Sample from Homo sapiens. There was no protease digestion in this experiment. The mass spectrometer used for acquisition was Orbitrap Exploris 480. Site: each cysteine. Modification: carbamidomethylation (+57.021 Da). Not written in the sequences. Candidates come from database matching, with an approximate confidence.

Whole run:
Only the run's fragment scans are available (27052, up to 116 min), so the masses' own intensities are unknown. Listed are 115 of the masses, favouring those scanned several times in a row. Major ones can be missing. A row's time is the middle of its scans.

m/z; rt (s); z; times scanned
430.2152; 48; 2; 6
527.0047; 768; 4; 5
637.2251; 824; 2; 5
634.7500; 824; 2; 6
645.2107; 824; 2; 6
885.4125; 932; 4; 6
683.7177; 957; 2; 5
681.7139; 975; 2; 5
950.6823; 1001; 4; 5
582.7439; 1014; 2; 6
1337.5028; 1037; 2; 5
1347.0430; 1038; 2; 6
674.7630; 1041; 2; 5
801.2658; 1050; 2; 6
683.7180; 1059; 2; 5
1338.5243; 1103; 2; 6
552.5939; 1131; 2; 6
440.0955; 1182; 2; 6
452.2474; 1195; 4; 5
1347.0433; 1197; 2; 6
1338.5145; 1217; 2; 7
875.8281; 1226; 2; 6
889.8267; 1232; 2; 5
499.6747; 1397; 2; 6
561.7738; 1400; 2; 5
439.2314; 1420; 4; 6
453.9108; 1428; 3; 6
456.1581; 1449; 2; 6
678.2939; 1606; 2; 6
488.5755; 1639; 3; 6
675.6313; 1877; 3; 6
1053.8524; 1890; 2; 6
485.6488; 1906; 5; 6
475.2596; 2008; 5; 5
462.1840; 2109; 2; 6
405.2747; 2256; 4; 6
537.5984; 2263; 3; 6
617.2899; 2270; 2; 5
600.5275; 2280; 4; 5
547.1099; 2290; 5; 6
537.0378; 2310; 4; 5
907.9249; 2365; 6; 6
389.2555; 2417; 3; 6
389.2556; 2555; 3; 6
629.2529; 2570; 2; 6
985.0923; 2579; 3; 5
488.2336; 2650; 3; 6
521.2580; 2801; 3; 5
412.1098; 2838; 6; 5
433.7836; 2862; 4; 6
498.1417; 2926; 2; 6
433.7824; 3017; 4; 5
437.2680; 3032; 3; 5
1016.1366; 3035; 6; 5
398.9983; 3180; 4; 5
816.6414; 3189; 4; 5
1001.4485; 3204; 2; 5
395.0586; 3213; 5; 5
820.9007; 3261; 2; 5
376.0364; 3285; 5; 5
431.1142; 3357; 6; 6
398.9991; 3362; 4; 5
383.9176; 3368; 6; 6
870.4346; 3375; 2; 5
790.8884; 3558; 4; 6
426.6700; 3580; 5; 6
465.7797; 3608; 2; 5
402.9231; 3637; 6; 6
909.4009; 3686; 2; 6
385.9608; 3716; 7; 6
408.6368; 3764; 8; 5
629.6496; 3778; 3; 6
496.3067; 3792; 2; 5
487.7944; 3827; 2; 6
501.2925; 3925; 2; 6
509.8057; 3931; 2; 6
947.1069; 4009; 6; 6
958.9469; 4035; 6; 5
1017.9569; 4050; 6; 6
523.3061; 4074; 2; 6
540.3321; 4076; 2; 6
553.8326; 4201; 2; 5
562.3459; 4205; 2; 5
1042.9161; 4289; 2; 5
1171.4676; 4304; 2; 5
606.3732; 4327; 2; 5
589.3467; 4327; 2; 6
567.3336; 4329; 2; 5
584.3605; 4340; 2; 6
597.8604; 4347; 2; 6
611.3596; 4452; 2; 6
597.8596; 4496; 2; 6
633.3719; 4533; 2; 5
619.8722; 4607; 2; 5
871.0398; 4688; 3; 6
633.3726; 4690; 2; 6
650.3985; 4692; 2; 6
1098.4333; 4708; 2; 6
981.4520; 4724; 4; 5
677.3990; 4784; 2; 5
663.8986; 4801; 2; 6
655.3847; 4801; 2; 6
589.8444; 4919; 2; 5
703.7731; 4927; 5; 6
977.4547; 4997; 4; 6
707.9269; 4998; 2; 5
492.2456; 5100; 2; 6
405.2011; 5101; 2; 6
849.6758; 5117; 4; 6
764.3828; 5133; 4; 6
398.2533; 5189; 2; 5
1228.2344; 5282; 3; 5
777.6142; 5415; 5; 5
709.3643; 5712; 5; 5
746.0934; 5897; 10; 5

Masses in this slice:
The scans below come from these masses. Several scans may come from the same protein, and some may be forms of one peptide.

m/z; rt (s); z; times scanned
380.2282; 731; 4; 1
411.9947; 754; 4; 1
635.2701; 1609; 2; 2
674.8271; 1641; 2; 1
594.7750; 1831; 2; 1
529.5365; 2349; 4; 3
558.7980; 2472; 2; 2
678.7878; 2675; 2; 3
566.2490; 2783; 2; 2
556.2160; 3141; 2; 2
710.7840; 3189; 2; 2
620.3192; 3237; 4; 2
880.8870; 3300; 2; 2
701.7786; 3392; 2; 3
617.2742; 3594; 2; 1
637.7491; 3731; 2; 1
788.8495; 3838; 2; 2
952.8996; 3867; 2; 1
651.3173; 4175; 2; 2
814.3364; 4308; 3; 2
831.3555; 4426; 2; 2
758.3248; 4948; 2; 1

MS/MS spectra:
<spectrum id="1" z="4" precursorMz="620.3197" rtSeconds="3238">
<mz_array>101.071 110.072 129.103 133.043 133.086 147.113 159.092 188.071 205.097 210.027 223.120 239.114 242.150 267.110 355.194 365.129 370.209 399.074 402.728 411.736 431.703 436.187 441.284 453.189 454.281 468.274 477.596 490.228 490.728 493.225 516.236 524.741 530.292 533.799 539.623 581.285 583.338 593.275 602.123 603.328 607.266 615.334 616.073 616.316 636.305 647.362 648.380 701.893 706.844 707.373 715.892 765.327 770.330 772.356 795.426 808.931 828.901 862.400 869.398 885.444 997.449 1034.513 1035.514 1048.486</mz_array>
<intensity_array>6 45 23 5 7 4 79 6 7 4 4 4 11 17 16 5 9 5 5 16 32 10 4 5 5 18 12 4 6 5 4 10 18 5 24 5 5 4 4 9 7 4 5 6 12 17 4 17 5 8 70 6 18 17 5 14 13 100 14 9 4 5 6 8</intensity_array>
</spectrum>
Hits:
- HEWKKLIMVQHWPETVCEK, 99%
Marked peaks: [(862.400, "y7"), (159.092, "imm. W"), (715.892, "b11(2+)"), (110.072, "imm. H"), (431.703, "y7(2+)"), (539.623, "b12(3+)"), (129.103, "y1-H2O"), (468.274, "b7(2+)"), (772.356, "y12(2+)"), (267.110, "b2"), (647.362, "b10(2+)"), (411.736, "b6(2+)"), (355.194, "b5(2+)"), (808.931, "b12(2+)"), (828.901, "y13(2+)"), (636.305, "y5"), (477.596, "b11(3+)"), (436.187, "y3"), (524.741, "y8(2+)"), (885.444, "y14(2+)"), (1048.486, "y8"), (707.373, "b11-NH3(2+)"), (101.071, "imm. Q"), (453.189, "b3"), (581.285, "b4"), (402.728, "b6-H2O(2+)"), (583.338, "b9(2+)"), (533.799, "b8(2+)"), (706.844, "y11(2+)"), (133.043, "imm. C(cam)"), (147.113, "y1"), (593.275, "y9(2+)"), (239.114, "a2")]

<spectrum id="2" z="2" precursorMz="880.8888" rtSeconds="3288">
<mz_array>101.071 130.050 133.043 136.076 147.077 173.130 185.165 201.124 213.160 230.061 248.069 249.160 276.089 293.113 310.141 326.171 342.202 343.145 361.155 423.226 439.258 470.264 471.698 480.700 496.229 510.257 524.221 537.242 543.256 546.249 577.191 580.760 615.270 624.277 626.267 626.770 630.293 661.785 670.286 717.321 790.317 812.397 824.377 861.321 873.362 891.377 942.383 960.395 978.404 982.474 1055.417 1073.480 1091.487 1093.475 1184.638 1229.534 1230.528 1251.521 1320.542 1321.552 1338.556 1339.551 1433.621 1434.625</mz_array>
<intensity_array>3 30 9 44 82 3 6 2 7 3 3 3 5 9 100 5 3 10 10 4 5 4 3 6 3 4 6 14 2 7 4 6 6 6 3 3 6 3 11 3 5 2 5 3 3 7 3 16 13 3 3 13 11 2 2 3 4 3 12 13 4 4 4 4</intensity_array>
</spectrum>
Hits:
- IVEQCCTSICSLYQ, 99%
Marked peaks: [(310.141, "y2"), (147.077, "y1"), (136.076, "imm. Y"), (130.050, "y1-NH3"), (960.395, "b8-H2O"), (978.404, "b8"), (1321.552, "b11-H2O iso1"), (1073.480, "b9-H2O"), (1320.542, "b11-H2O"), (670.286, "y5"), (1091.487, "b9"), (343.145, "internal SIC-H2O"), (361.155, "internal SIC"), (293.113, "y2-NH3"), (133.043, "imm. C(cam)"), (213.160, "b2"), (891.377, "b7"), (185.165, "a2"), (630.293, "b5"), (524.221, "internal CSLY"), (790.317, "b6"), (1434.625, "b12-H2O iso1"), (1433.621, "b12-H2O"), (1339.551, "b11 iso1"), (1338.556, "b11"), (470.264, "b4"), (423.226, "y3"), (510.257, "y4"), (1251.521, "b10"), (248.069, "internal CS"), (342.202, "b3"), (173.130, "internal SI-CO"), (230.061, "internal CS-H2O"), (101.071, "imm. Q"), (873.362, "b7-H2O"), (201.124, "internal SI")]

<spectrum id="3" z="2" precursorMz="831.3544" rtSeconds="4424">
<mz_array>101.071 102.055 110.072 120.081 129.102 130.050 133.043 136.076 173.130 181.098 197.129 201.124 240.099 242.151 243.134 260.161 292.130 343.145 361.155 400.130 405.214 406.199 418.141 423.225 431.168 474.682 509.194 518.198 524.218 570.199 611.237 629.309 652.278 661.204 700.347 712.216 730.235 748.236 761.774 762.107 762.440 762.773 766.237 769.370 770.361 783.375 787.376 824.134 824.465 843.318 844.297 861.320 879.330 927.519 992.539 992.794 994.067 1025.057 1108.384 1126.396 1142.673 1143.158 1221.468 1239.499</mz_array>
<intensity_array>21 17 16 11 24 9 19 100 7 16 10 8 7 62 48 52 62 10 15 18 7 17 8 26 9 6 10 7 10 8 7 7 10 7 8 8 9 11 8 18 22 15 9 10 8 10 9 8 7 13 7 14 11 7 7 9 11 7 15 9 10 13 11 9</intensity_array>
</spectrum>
Hits:
- EQCCTSICSLYQL, 99%
Marked peaks: [(136.076, "imm. Y"), (242.151, "y2-H2O"), (292.130, "internal YQ"), (260.161, "y2"), (243.134, "y2-NH3"), (423.225, "y3"), (101.071, "imm. Q"), (133.043, "imm. C(cam)"), (400.130, "b3-H2O"), (406.199, "y3-NH3"), (102.055, "a1"), (1108.384, "b9-H2O"), (361.155, "internal SIC"), (861.320, "b7-H2O"), (879.330, "b7"), (1221.468, "b10-H2O"), (748.236, "b6-H2O"), (783.375, "y6"), (524.218, "internal CSLY"), (343.145, "internal SIC-H2O"), (1239.499, "b10"), (1126.396, "b9"), (201.124, "internal SI"), (418.141, "b3"), (405.214, "y3-H2O"), (173.130, "internal SI-CO"), (661.204, "b5-H2O"), (240.099, "b2-H2O")]

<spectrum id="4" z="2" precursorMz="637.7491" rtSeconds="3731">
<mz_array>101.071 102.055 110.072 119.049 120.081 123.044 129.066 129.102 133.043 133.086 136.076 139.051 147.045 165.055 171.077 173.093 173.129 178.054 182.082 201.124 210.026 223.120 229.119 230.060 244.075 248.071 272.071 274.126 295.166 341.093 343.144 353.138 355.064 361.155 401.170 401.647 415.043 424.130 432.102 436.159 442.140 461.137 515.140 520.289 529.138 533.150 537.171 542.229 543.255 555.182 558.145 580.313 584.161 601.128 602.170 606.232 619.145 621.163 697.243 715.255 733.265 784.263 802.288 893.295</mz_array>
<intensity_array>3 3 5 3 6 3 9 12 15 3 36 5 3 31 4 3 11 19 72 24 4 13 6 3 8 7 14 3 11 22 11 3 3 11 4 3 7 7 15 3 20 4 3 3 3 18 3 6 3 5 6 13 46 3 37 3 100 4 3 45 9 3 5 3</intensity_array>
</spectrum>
Hits:
- [Gln->pyro-Glu]-QCCTSICSLY, 99%
Marked peaks: [(182.082, "y1"), (715.255, "b6-H2O"), (602.170, "b5-H2O"), (136.076, "imm. Y"), (533.150, "b4"), (432.102, "b3"), (133.043, "imm. C(cam)"), (272.071, "b2"), (361.155, "internal SIC"), (295.166, "y2"), (343.144, "internal SIC-H2O"), (733.265, "b6"), (244.075, "a2"), (542.229, "y4"), (893.295, "b7"), (515.140, "b4-H2O"), (101.071, "imm. Q")]

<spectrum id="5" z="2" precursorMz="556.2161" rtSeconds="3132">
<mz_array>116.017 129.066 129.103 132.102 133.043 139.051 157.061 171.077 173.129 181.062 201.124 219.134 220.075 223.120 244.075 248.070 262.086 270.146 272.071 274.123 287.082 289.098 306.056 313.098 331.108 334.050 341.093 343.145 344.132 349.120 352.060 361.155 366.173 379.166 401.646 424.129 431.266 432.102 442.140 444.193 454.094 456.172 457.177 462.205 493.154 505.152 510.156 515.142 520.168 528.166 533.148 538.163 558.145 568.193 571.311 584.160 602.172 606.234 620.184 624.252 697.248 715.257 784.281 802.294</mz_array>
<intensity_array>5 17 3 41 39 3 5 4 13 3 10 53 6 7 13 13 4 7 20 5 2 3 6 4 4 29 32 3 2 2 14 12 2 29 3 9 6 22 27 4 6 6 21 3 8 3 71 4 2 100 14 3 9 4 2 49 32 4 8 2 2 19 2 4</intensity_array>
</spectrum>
Compared with scan 4, this peptide measures about 163.07 Da lighter. The peaks in common include that scan's b2, b3 and b4. Shifted by that mass: that scan's y2 to 132.102 (y1 here), y4 to 379.166 (y3 here).
Hits:
- [Gln->pyro-Glu]-QCCTSICSL, 99%
Marked peaks: [(219.134, "y2"), (132.102, "y1"), (133.043, "imm. C(cam)"), (602.172, "b5-H2O"), (379.166, "y3"), (432.102, "b3"), (272.071, "b2"), (715.257, "b6-H2O"), (533.148, "b4"), (244.075, "a2"), (361.155, "y3-H2O"), (201.124, "y2-H2O"), (620.184, "b5"), (515.142, "b4-H2O"), (331.108, "internal CTS-H2O"), (462.205, "internal CTSI"), (505.152, "a4"), (349.120, "internal CTS")]

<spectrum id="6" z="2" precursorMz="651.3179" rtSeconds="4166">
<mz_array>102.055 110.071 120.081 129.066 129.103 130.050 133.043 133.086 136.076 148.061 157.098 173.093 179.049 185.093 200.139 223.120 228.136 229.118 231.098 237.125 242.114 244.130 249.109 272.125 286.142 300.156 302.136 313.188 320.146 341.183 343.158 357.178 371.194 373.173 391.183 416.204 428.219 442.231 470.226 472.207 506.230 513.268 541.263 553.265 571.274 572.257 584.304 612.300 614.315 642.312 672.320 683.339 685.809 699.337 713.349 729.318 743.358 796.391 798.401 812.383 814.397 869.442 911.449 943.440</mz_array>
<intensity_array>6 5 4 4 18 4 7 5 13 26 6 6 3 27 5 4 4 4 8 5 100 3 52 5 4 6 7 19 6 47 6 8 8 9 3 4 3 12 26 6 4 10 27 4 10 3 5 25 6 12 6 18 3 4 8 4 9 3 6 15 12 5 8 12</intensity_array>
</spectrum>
Hits:
- [Acetyl]-AAGVEAAAEVAATE, 99%
Marked peaks: [(242.114, "b3"), (249.109, "y2"), (341.183, "b4"), (185.093, "b2"), (541.263, "b6"), (470.226, "b5"), (148.061, "y1"), (612.300, "b7"), (313.188, "a4"), (683.339, "b8"), (812.383, "b9"), (814.397, "y9-H2O"), (442.231, "a5"), (943.440, "y10-H2O"), (642.312, "parent-H2O(2+)"), (513.268, "a6"), (373.173, "y4-H2O"), (743.358, "y8-H2O"), (371.194, "internal VEAA"), (357.178, "internal AGVE"), (911.449, "b10"), (231.098, "y2-H2O"), (302.136, "y3-H2O"), (672.320, "y7-H2O"), (102.055, "imm. E"), (300.156, "internal VEA"), (320.146, "y3"), (173.093, "internal AT"), (157.098, "a2"), (272.125, "internal EAA"), (584.304, "a7"), (130.050, "y1-H2O"), (129.066, "internal AG"), (229.118, "internal VE"), (228.136, "internal AGV"), (286.142, "internal GVE"), (391.183, "y4"), (244.130, "internal AAT")]

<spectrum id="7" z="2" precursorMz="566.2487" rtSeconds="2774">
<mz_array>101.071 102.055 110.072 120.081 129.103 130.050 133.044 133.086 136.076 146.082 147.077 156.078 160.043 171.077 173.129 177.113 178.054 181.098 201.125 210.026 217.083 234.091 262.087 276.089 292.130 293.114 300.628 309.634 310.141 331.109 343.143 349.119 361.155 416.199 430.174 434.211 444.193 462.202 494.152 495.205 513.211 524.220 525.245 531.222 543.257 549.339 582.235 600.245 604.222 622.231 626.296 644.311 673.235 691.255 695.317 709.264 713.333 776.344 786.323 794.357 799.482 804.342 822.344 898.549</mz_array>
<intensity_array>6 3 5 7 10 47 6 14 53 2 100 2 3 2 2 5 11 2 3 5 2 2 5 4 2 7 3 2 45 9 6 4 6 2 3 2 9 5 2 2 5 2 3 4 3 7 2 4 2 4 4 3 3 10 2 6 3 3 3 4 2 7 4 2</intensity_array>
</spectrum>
Relative to scan 2, the neutral mass is about 629.28 Da lighter. Recurring here: scan 2's y1 and y2. Shifted by that mass: scan 2's b8 to 349.119 (b3 here), b9 to 462.202 (b4 here), b10 to 622.231 (b5 here), b11 to 709.264 (b6 here).
Hits:
- CTSICSLYQ, 99%
Marked peaks: [(147.077, "y1"), (136.076, "imm. Y"), (130.050, "y1-NH3"), (310.141, "y2"), (691.255, "b6-H2O"), (331.109, "b3-H2O"), (444.193, "b4-H2O"), (293.114, "y2-NH3"), (804.342, "b7-H2O"), (361.155, "internal SIC"), (343.143, "internal SIC-H2O"), (101.071, "imm. Q"), (709.264, "b6"), (133.044, "a1"), (462.202, "b4"), (262.087, "b2"), (822.344, "b7"), (794.357, "a7"), (349.119, "b3"), (622.231, "b5"), (201.125, "internal SI"), (234.091, "a2"), (524.220, "internal CSLY"), (434.211, "a4"), (292.130, "y2-H2O"), (604.222, "b5-H2O"), (173.129, "internal SI-CO")]

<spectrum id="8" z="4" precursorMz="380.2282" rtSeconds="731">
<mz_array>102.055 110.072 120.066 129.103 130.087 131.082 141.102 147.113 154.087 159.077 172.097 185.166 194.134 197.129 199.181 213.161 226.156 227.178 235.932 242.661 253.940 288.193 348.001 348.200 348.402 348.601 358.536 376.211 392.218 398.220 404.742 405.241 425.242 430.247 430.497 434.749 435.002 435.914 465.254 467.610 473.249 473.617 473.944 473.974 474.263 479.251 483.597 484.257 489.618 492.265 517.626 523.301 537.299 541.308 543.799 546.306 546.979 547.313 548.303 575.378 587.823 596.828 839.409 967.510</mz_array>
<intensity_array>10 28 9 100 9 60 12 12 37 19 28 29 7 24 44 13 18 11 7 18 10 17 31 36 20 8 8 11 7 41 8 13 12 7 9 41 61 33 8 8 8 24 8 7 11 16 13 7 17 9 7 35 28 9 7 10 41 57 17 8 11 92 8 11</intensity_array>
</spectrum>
Hits:
- VLLPKKTESHHKT, 95%
Marked peaks: [(596.828, "y10(2+)"), (398.220, "y10(3+)"), (435.914, "y11(3+)"), (185.166, "a2"), (110.072, "imm. H"), (473.617, "y12(3+)"), (548.303, "y9(2+)"), (213.161, "b2"), (587.823, "y10-H2O(2+)"), (967.510, "y8"), (102.055, "y1-H2O"), (120.066, "y1"), (839.409, "y7"), (484.257, "y8(2+)")]

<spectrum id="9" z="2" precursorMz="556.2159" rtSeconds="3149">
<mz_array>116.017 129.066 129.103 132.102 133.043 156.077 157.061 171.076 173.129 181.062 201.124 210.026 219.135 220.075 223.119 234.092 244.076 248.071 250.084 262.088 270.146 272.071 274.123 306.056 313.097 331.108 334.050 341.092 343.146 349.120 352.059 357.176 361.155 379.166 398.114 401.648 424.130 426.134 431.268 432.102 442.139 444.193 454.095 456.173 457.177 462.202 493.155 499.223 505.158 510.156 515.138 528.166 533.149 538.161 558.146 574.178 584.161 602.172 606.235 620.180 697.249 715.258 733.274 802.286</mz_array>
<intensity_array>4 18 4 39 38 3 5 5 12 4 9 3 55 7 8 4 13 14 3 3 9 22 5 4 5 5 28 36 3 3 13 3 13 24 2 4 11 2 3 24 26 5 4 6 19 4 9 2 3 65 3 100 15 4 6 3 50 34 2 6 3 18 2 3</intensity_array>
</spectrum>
Same precursor as scan 5 and at about the same time. Shared peaks include that scan's b2, b3, b4, b5, y1, y2 and y3.
Hits:
- [Gln->pyro-Glu]-QCCTSICSL, 99%
Marked peaks: [(219.135, "y2"), (132.102, "y1"), (133.043, "imm. C(cam)"), (602.172, "b5-H2O"), (432.102, "b3"), (379.166, "y3"), (272.071, "b2"), (715.258, "b6-H2O"), (533.149, "b4"), (244.076, "a2"), (361.155, "y3-H2O"), (201.124, "y2-H2O"), (620.180, "b5"), (331.108, "internal CTS-H2O"), (462.202, "internal CTSI"), (515.138, "b4-H2O"), (505.158, "a4"), (349.120, "internal CTS"), (733.274, "b6")]

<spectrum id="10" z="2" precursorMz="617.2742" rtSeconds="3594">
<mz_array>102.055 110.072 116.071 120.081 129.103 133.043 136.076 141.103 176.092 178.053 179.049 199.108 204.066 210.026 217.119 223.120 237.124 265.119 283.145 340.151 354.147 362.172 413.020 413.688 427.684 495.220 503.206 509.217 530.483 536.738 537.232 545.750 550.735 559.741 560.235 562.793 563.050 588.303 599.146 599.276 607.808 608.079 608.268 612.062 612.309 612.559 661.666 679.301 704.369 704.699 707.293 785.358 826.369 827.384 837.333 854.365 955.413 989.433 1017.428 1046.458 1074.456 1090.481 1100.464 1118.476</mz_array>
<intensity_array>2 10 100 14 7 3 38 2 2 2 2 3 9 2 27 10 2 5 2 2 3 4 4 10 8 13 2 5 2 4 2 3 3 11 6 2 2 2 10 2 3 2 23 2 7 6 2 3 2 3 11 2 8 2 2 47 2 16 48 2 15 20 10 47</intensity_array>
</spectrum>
Hits:
- CGERGFFYTP, 99%
Marked peaks: [(116.071, "y1"), (1017.428, "b8"), (854.365, "b7"), (1118.476, "b9"), (136.076, "imm. Y"), (217.119, "y2"), (608.268, "parent-H2O(2+)"), (1090.481, "a9"), (989.433, "a8"), (120.081, "imm. F"), (707.293, "b6"), (559.741, "b9(2+)"), (1100.464, "b9-H2O"), (826.369, "a7"), (427.684, "b7(2+)"), (509.217, "b8(2+)"), (265.119, "internal YT"), (362.172, "y3-H2O"), (199.108, "y2-H2O"), (133.043, "a1"), (550.735, "b9-H2O(2+)"), (679.301, "a6"), (237.124, "internal YT-CO"), (102.055, "imm. E"), (503.206, "b4"), (837.333, "b7-NH3")]

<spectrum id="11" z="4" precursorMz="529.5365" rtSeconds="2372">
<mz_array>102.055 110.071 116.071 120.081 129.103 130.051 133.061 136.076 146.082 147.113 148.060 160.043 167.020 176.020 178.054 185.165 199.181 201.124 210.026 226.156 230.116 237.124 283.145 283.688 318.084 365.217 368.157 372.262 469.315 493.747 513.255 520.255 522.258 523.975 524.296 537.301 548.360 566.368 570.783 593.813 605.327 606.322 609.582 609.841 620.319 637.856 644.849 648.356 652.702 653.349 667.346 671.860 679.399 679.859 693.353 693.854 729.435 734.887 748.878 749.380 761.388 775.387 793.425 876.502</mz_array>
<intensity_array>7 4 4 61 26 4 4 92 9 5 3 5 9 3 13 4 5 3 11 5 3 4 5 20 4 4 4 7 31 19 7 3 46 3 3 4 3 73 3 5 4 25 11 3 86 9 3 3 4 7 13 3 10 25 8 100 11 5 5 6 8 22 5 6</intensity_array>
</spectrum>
Hits:
- RGLRVCEDGPVFYPPPKK, 99%
Marked peaks: [(693.854, "b12(2+)"), (136.076, "imm. Y"), (620.319, "b11(2+)"), (566.368, "y5"), (120.081, "imm. F"), (522.258, "b9(2+)"), (469.315, "y4"), (129.103, "y1-H2O"), (775.387, "b13(2+)"), (283.688, "y5(2+)"), (493.747, "b8(2+)"), (729.435, "y6"), (372.262, "y3"), (513.255, "b9-H2O(2+)"), (102.055, "imm. E"), (876.502, "y7"), (147.113, "y1"), (226.156, "internal PK"), (365.217, "y6(2+)"), (570.783, "b10(2+)")]

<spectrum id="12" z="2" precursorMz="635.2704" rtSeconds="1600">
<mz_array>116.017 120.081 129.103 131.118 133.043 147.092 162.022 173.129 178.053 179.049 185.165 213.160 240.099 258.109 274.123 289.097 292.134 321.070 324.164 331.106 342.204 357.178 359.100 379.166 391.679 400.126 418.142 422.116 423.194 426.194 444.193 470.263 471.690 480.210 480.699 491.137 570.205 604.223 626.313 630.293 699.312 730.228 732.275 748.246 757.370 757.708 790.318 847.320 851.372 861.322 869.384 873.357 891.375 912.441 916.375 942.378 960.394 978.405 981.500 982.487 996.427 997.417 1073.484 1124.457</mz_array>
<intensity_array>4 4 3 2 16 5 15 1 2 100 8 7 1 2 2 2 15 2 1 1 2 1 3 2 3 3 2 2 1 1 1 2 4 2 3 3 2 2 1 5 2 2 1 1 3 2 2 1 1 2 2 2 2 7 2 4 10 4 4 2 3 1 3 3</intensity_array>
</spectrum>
Against scan 2, the neutral mass is about 491.24 Da lighter. The peaks in common include that scan's b2, b3, b4, b5, b6, b7 and b8. Moved by the same mass: that scan's y5 to 179.049 (y1 here).
Hits:
- IVEQCCTSIC, 99%
Marked peaks: [(179.049, "y1"), (133.043, "imm. C(cam)"), (292.134, "y2"), (960.394, "b8-H2O"), (185.165, "a2"), (213.160, "b2"), (630.293, "b5"), (978.405, "b8"), (1073.484, "b9-H2O"), (289.097, "internal QC"), (790.318, "b6"), (873.357, "b7-H2O"), (891.375, "b7"), (258.109, "internal EQ"), (342.204, "b3"), (470.263, "b4"), (422.116, "internal CCT"), (321.070, "internal CC"), (379.166, "y3"), (274.123, "y2-H2O"), (418.142, "internal EQC"), (480.210, "y4"), (357.178, "internal VEQ"), (240.099, "internal EQ-H2O")]

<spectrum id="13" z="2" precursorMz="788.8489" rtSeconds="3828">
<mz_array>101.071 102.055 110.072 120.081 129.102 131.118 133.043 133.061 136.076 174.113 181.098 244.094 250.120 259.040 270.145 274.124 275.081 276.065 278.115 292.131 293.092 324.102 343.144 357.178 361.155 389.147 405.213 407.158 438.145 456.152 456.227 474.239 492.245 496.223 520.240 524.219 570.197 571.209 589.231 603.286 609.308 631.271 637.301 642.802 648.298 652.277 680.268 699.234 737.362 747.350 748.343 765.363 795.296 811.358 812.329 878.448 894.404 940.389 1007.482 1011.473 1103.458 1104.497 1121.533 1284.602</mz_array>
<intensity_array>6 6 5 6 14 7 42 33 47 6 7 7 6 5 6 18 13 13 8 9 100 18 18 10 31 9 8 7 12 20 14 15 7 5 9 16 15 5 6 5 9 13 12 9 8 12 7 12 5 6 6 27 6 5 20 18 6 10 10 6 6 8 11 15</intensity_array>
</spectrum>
Hits:
- ICSLYQLENYCN, 99%
Marked peaks: [(293.092, "y2"), (136.076, "imm. Y"), (133.043, "imm. C(cam)"), (133.061, "y1"), (361.155, "b3"), (765.363, "b6"), (456.152, "y3"), (812.329, "y6"), (324.102, "internal YC"), (274.124, "b2"), (343.144, "b3-H2O"), (878.448, "b7"), (524.219, "internal CSLY"), (474.239, "b4"), (1284.602, "b10"), (570.197, "y4"), (456.227, "b4-H2O"), (276.065, "y2-NH3"), (275.081, "y2-H2O"), (637.301, "b5"), (699.234, "y5"), (438.145, "y3-H2O"), (1121.533, "b9"), (1007.482, "b8"), (357.178, "internal LEN"), (940.389, "y7"), (520.240, "internal LENY"), (609.308, "a5"), (292.131, "internal YQ"), (389.147, "internal ENY-H2O"), (405.213, "internal LYQ"), (278.115, "internal NY"), (1104.497, "b9-NH3"), (407.158, "internal ENY"), (492.245, "internal SLYQ"), (244.094, "internal EN"), (102.055, "imm. E"), (101.071, "imm. Q"), (748.343, "b6-NH3"), (747.350, "b6-H2O"), (250.120, "internal NY-CO"), (795.296, "y6-NH3"), (1103.458, "y8"), (737.362, "a6")]

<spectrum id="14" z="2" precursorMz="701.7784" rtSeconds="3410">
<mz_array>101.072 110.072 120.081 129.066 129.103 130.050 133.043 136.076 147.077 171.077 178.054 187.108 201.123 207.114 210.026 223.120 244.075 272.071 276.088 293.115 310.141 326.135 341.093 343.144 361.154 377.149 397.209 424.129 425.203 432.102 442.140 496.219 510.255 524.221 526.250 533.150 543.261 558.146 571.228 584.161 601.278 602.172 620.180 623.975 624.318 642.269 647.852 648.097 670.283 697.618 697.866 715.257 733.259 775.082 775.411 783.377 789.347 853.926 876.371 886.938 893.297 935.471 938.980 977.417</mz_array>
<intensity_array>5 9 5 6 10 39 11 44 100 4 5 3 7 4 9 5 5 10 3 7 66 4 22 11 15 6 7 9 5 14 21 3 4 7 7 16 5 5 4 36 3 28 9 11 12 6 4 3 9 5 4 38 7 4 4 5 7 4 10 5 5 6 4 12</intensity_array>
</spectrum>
Against scan 4, the neutral mass is about 128.06 Da heavier. The peaks in common include scan 4's b2, b3, b4, b6 and b7. Shifted by that mass: that scan's y1 to 310.141 (y2 here), y4 to 670.283 (y5 here).
Hits:
- [Gln->pyro-Glu]-QCCTSICSLYQ, 99%
Marked peaks: [(147.077, "y1"), (310.141, "y2"), (136.076, "imm. Y"), (130.050, "y1-NH3"), (715.257, "b6-H2O"), (602.172, "b5-H2O"), (533.150, "b4"), (361.154, "internal SIC"), (432.102, "b3"), (133.043, "imm. C(cam)"), (343.144, "internal SIC-H2O"), (272.071, "b2"), (670.283, "y5"), (620.180, "b5"), (733.259, "b6"), (293.115, "y2-NH3"), (524.221, "internal CSLY"), (201.123, "internal SI"), (129.066, "y1-H2O"), (101.072, "imm. Q"), (893.297, "b7"), (244.075, "a2"), (783.377, "y6"), (510.255, "y4")]

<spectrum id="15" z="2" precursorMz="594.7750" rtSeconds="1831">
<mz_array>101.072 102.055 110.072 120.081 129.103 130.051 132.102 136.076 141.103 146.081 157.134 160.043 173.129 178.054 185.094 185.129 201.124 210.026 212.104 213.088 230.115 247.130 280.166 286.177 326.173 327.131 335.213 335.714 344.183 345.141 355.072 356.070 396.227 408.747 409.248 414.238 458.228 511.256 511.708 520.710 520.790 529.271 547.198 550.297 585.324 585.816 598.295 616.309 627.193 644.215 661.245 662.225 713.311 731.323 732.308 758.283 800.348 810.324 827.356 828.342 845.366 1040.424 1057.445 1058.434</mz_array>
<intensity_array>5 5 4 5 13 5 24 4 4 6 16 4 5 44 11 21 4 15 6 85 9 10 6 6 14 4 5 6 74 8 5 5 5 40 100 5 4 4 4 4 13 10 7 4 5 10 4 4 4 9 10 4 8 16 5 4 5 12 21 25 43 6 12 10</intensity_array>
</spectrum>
Hits:
- LATQDSDNPDL, 99%
Marked peaks: [(344.183, "y3"), (845.366, "b8"), (828.342, "b8-NH3"), (132.102, "y1"), (827.356, "b8-H2O"), (185.129, "b2"), (731.323, "b7"), (157.134, "a2"), (326.173, "y3-H2O"), (1057.445, "b10"), (247.130, "y2"), (1058.434, "y10-NH3"), (345.141, "internal TQD"), (713.311, "b7-H2O"), (286.177, "b3"), (1040.424, "b10-NH3"), (396.227, "b4-H2O"), (101.072, "imm. Q"), (414.238, "b4"), (511.256, "b5-H2O"), (327.131, "internal DNP"), (458.228, "y4"), (758.283, "y7-NH3")]

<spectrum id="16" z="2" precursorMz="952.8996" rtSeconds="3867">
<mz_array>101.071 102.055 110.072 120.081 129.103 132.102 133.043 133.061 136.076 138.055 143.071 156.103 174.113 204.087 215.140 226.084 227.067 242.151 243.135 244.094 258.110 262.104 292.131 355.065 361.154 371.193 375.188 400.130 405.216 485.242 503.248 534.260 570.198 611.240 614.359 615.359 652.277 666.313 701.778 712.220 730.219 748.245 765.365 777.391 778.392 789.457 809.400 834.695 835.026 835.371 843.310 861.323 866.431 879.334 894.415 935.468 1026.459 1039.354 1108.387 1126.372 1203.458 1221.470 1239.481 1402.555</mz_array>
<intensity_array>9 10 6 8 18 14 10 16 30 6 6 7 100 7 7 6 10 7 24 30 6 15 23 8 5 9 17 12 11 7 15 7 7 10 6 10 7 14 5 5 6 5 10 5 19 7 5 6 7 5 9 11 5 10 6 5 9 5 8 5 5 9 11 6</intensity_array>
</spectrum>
Against scan 3, this peptide measures about 243.09 Da heavier. Recurring here: scan 3's b7 and b10. Shifted by that mass: scan 3's y2 to 503.248 (y4 here), y3 to 666.313 (y5 here), y6 to 1026.459 (y8 here).
Hits:
- EQCCTSICSLYQLEN, 99%
Marked peaks: [(136.076, "imm. Y"), (244.094, "y2-H2O"), (375.188, "y3"), (133.061, "y1"), (262.104, "y2"), (503.248, "y4"), (666.313, "y5"), (400.130, "b3-H2O"), (861.323, "b7-H2O"), (1239.481, "b10"), (405.216, "internal LYQ"), (102.055, "a1"), (133.043, "imm. C(cam)"), (879.334, "b7"), (101.071, "imm. Q"), (1221.470, "b10-H2O"), (1026.459, "y8"), (371.193, "internal QLE"), (1108.387, "b9-H2O"), (534.260, "internal YQLE"), (485.242, "y4-H2O"), (258.110, "b2"), (1402.555, "b11"), (748.245, "b6-H2O"), (866.431, "y7"), (361.154, "internal SIC")]

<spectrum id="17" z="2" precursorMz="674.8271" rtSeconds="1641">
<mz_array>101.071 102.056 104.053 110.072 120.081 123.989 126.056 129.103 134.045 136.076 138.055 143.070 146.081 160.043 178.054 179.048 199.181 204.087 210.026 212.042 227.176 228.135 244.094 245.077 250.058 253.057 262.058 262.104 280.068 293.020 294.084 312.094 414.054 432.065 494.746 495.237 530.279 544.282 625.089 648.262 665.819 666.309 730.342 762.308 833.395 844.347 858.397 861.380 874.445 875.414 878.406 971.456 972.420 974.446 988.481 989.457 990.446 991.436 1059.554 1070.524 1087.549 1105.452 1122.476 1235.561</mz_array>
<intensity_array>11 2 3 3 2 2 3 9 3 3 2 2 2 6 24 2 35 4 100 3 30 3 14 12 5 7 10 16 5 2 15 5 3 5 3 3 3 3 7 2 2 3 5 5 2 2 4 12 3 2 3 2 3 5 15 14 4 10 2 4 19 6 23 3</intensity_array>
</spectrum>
Hits:
- ILMGDKSENVQD, 99%
Marked peaks: [(199.181, "a2"), (227.176, "b2"), (1122.476, "y10"), (1087.549, "b10"), (262.104, "y2"), (988.481, "b9"), (244.094, "y2-H2O"), (245.077, "y2-NH3"), (101.071, "imm. Q"), (991.436, "y9"), (1105.452, "y10-NH3"), (1070.524, "b10-NH3"), (494.746, "b9(2+)"), (544.282, "b10(2+)"), (666.309, "parent-NH3(2+)"), (874.445, "b8"), (1235.561, "y11"), (104.053, "imm. M"), (134.045, "y1"), (971.456, "b9-NH3"), (665.819, "parent-H2O(2+)"), (102.056, "imm. E"), (1059.554, "a10")]

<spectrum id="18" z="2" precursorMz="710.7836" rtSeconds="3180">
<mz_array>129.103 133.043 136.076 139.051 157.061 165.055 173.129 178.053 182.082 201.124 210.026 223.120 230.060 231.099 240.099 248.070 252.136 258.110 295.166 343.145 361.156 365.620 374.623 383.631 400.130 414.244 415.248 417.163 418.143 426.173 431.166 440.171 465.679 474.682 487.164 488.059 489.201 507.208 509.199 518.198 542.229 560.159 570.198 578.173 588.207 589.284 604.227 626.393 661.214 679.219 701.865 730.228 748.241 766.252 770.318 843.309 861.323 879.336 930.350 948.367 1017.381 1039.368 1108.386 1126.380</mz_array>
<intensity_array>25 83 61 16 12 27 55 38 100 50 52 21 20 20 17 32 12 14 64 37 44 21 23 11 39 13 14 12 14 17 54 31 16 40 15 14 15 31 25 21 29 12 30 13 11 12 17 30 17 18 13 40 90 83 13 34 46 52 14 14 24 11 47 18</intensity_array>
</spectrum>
Against scan 3, the neutral mass is about 241.14 Da lighter. Shared peaks include scan 3's b3 and b7. Moved by the same mass: that scan's y3 to 182.082 (y1 here), y6 to 542.229 (y4 here).
Hits:
- EQCCTSICSLY, 99%
Marked peaks: [(182.082, "y1"), (748.241, "b6-H2O"), (766.252, "b6"), (133.043, "imm. C(cam)"), (295.166, "y2"), (136.076, "imm. Y"), (879.336, "b7"), (1108.386, "b9-H2O"), (861.323, "b7-H2O"), (361.156, "internal SIC"), (400.130, "b3-H2O"), (343.145, "internal SIC-H2O"), (542.229, "y4"), (679.219, "b5"), (240.099, "b2-H2O"), (661.214, "b5-H2O"), (258.110, "b2"), (418.143, "b3"), (578.173, "b4"), (560.159, "b4-H2O"), (1039.368, "b8")]

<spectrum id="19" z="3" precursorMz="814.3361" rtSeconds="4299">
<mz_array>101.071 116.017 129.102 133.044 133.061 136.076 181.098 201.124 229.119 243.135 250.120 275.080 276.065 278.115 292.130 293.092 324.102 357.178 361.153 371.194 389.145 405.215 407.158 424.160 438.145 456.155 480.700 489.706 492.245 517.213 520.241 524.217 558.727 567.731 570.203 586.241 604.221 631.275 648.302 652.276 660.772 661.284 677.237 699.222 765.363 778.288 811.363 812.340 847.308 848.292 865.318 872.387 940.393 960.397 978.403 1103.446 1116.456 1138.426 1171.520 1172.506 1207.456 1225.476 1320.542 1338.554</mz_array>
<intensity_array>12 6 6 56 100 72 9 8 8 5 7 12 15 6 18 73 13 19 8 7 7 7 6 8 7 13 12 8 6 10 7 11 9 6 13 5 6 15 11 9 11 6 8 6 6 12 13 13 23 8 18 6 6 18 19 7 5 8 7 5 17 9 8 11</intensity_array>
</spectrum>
Compared with scan 13, this peptide measures about 864.30 Da heavier. The peaks in common include that scan's y1, y2, y3, y4, y6, y7 and y8. Shifted by that mass: scan 13's b2 to 1138.426 (b9 here), b3 to 1225.476 (b10 here), b4 to 1338.554 (b11 here).
Hits:
- VEQCCTSICSLYQLENYCN, 99%
Marked peaks: [(133.061, "y1"), (293.092, "y2"), (136.076, "imm. Y"), (133.044, "imm. C(cam)"), (847.308, "b7-H2O"), (357.178, "b3"), (978.403, "b8"), (292.130, "internal YQ"), (960.397, "b8-H2O"), (865.318, "b7"), (1207.456, "b10-H2O"), (276.065, "y2-NH3"), (570.203, "y4"), (812.340, "y6"), (324.102, "internal YC"), (456.155, "y3"), (101.071, "imm. Q"), (778.288, "b6"), (275.080, "y2-H2O"), (1338.554, "b11"), (524.217, "internal CSLY"), (517.213, "b4"), (1225.476, "b10"), (201.124, "a2"), (229.119, "b2"), (677.237, "b5"), (361.153, "internal SIC"), (848.292, "b7-NH3"), (1320.542, "b11-H2O"), (1138.426, "b9"), (1103.446, "y8"), (438.145, "y3-H2O"), (389.145, "internal ENY-H2O"), (250.120, "internal NY-CO"), (371.194, "internal QLE"), (520.241, "internal LENY"), (405.215, "internal LYQ"), (407.158, "internal ENY"), (278.115, "internal NY"), (940.393, "y7"), (492.245, "internal SLYQ"), (243.135, "internal LE")]

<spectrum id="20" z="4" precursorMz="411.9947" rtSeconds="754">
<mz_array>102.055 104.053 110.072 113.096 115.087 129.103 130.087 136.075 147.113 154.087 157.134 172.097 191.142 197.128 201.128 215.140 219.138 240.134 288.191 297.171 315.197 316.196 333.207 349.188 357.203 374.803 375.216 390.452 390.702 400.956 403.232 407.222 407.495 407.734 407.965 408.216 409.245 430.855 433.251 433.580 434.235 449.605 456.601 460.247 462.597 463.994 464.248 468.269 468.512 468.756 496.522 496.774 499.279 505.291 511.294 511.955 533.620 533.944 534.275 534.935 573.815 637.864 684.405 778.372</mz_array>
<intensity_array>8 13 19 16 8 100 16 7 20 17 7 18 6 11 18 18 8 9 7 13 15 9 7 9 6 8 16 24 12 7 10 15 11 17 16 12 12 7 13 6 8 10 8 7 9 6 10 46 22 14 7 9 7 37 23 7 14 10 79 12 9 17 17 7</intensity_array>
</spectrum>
Hits:
- LEKKARLKEEAAMK, 98%
Marked peaks: [(129.103, "y1-H2O"), (468.269, "y12(3+)"), (511.294, "y13(3+)"), (147.113, "y1"), (215.140, "a2"), (637.864, "y11(2+)"), (407.734, "parent-NH3(4+)"), (684.405, "b12(2+)"), (130.087, "y1-NH3"), (104.053, "imm. M"), (409.245, "b10(3+)"), (407.495, "parent-H2O(4+)"), (573.815, "y10(2+)"), (349.188, "y3"), (102.055, "imm. E"), (456.601, "b12(3+)"), (460.247, "y8(2+)")]

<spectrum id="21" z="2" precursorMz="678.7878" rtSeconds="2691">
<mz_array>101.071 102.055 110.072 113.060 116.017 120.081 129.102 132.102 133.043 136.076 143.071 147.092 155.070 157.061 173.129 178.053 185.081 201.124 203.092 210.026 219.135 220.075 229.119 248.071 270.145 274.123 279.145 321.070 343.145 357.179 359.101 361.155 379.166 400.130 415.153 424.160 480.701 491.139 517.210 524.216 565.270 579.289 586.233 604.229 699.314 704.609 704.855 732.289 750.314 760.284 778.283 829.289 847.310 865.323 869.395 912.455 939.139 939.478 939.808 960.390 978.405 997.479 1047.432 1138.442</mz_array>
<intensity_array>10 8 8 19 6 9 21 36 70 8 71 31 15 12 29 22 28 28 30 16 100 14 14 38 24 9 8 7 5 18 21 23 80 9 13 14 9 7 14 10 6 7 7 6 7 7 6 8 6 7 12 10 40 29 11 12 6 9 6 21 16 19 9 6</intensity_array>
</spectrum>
Relative to scan 19, this peptide measures about 1084.43 Da lighter. Recurring here: that scan's b2, b3, b4, b6, b7, b8 and b9.
Hits:
- VEQCCTSICSL, 99%
Marked peaks: [(219.135, "y2"), (379.166, "y3"), (133.043, "imm. C(cam)"), (847.310, "b7-H2O"), (132.102, "y1"), (865.323, "b7"), (201.124, "a2"), (361.155, "y3-H2O"), (960.390, "b8-H2O"), (357.179, "b3"), (978.405, "b8"), (229.119, "b2"), (517.210, "b4"), (778.283, "b6"), (101.071, "imm. Q"), (102.055, "imm. E"), (579.289, "y5"), (760.284, "b6-H2O"), (1138.442, "b9")]

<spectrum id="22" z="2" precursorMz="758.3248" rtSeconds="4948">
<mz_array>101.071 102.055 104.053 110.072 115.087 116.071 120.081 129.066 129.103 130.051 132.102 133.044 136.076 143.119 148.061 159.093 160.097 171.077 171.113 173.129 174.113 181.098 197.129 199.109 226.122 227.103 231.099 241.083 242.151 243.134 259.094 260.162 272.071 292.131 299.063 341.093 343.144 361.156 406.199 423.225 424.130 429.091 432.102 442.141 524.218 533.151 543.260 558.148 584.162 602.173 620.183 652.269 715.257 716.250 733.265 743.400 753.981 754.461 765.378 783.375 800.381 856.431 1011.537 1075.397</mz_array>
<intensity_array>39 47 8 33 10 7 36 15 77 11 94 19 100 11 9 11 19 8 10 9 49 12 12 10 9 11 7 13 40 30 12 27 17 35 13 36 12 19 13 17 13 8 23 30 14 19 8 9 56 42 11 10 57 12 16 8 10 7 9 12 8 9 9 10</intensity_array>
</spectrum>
Relative to scan 14, this peptide measures about 113.09 Da heavier. Shared peaks include scan 14's b2, b3, b4, b5 and b6. Shifted by that mass: that scan's y1 to 260.162 (y2 here), y2 to 423.225 (y3 here), y5 to 783.375 (y6 here).
Hits:
- [Gln->pyro-Glu]-QCCTSICSLYQL, 90%
Marked peaks: [(136.076, "imm. Y"), (132.102, "y1"), (715.257, "b6-H2O"), (602.173, "b5-H2O"), (242.151, "y2-H2O"), (101.071, "imm. Q"), (243.134, "y2-NH3"), (260.162, "y2"), (432.102, "b3"), (133.044, "imm. C(cam)"), (361.156, "internal SIC"), (533.151, "b4"), (423.225, "y3"), (272.071, "b2"), (733.265, "b6"), (524.218, "internal CSLY"), (406.199, "y3-NH3"), (343.144, "internal SIC-H2O"), (783.375, "y6"), (620.183, "b5"), (1075.397, "b9-H2O")]

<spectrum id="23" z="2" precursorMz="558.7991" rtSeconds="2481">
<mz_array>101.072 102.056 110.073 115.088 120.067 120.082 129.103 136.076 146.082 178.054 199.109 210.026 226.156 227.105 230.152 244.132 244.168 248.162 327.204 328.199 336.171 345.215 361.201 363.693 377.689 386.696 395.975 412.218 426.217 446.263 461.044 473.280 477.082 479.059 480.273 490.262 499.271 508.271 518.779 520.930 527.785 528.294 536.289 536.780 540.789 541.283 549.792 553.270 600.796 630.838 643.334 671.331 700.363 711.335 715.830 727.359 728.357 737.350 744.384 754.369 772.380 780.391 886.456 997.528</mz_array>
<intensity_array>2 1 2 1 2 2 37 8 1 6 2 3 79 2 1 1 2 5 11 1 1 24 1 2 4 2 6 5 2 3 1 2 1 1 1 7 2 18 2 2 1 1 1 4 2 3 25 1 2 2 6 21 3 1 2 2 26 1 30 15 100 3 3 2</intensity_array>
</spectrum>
Hits:
- RGFFYTPKT, 99%
Marked peaks: [(772.380, "b6"), (226.156, "internal PK"), (744.384, "a6"), (549.792, "parent-H2O(2+)"), (345.215, "y3"), (671.331, "b5"), (508.271, "b4"), (754.369, "b6-H2O"), (327.204, "y3-H2O"), (136.076, "imm. Y"), (490.262, "b4-H2O"), (643.334, "a5"), (248.162, "y2"), (377.689, "b6-H2O(2+)"), (446.263, "y4"), (997.528, "b8"), (386.696, "b6(2+)"), (499.271, "b8(2+)"), (120.082, "imm. F"), (199.109, "internal TP"), (120.067, "y1"), (426.217, "b7-H2O(2+)"), (480.273, "a4"), (361.201, "b3"), (336.171, "b5(2+)"), (102.056, "y1-H2O"), (230.152, "y2-H2O")]

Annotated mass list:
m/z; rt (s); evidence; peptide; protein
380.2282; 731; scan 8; VLLPKKTESHHKT; H2AC14
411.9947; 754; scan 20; LEKKARLKEEAAMK; FAM162A
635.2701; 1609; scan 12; IVEQCCTSIC; INS
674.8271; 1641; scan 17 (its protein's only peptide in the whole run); ILMGDKSENVQD; HSPA1A (rests on one peptide)
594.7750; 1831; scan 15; LATQDSDNPDL; AP1B1 (or a close relative)
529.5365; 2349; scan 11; RGLRVCEDGPVFYPPPKK; RNASET2
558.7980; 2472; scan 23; RGFFYTPKT; INS (or a close relative)
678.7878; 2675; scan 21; VEQCCTSICSL; INS
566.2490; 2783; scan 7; CTSICSLYQ; INS
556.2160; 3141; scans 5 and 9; [Gln->pyro-Glu]-QCCTSICSL; INS
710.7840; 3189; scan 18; EQCCTSICSLY; INS
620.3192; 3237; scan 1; HEWKKLIMVQHWPETVCEK; RNASET2
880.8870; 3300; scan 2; IVEQCCTSICSLYQ; INS
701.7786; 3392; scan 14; [Gln->pyro-Glu]-QCCTSICSLYQ; INS
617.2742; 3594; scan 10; CGERGFFYTP; INS (or a close relative)
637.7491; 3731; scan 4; [Gln->pyro-Glu]-QCCTSICSLY; INS
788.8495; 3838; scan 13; ICSLYQLENYCN; INS
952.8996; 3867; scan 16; EQCCTSICSLYQLEN; INS
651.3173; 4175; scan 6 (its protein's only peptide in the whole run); [Acetyl]-AAGVEAAAEVAATE; HNRNPM (rests on one peptide)
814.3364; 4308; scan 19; VEQCCTSICSLYQLENYCN; INS
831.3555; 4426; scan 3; EQCCTSICSLYQL; INS
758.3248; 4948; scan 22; [Gln->pyro-Glu]-QCCTSICSLYQL; INS

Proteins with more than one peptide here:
- Scans 1 and 11: 2 peptides of Ribonuclease T2 (RNASET2, O00584). These scans cover residues 32-50 and 236-253 of its 256 residues.
- Scans 2, 3, 4, 5, 7, 9, 10, 12, 13, 14, 16, 18, 19, 21, 22 and 23: 15 peptides of Insulin (INS, P01308). These scans cover residues 43-54 and 91-110 of its 110 residues. 2 of the peptides could also come from a close relative.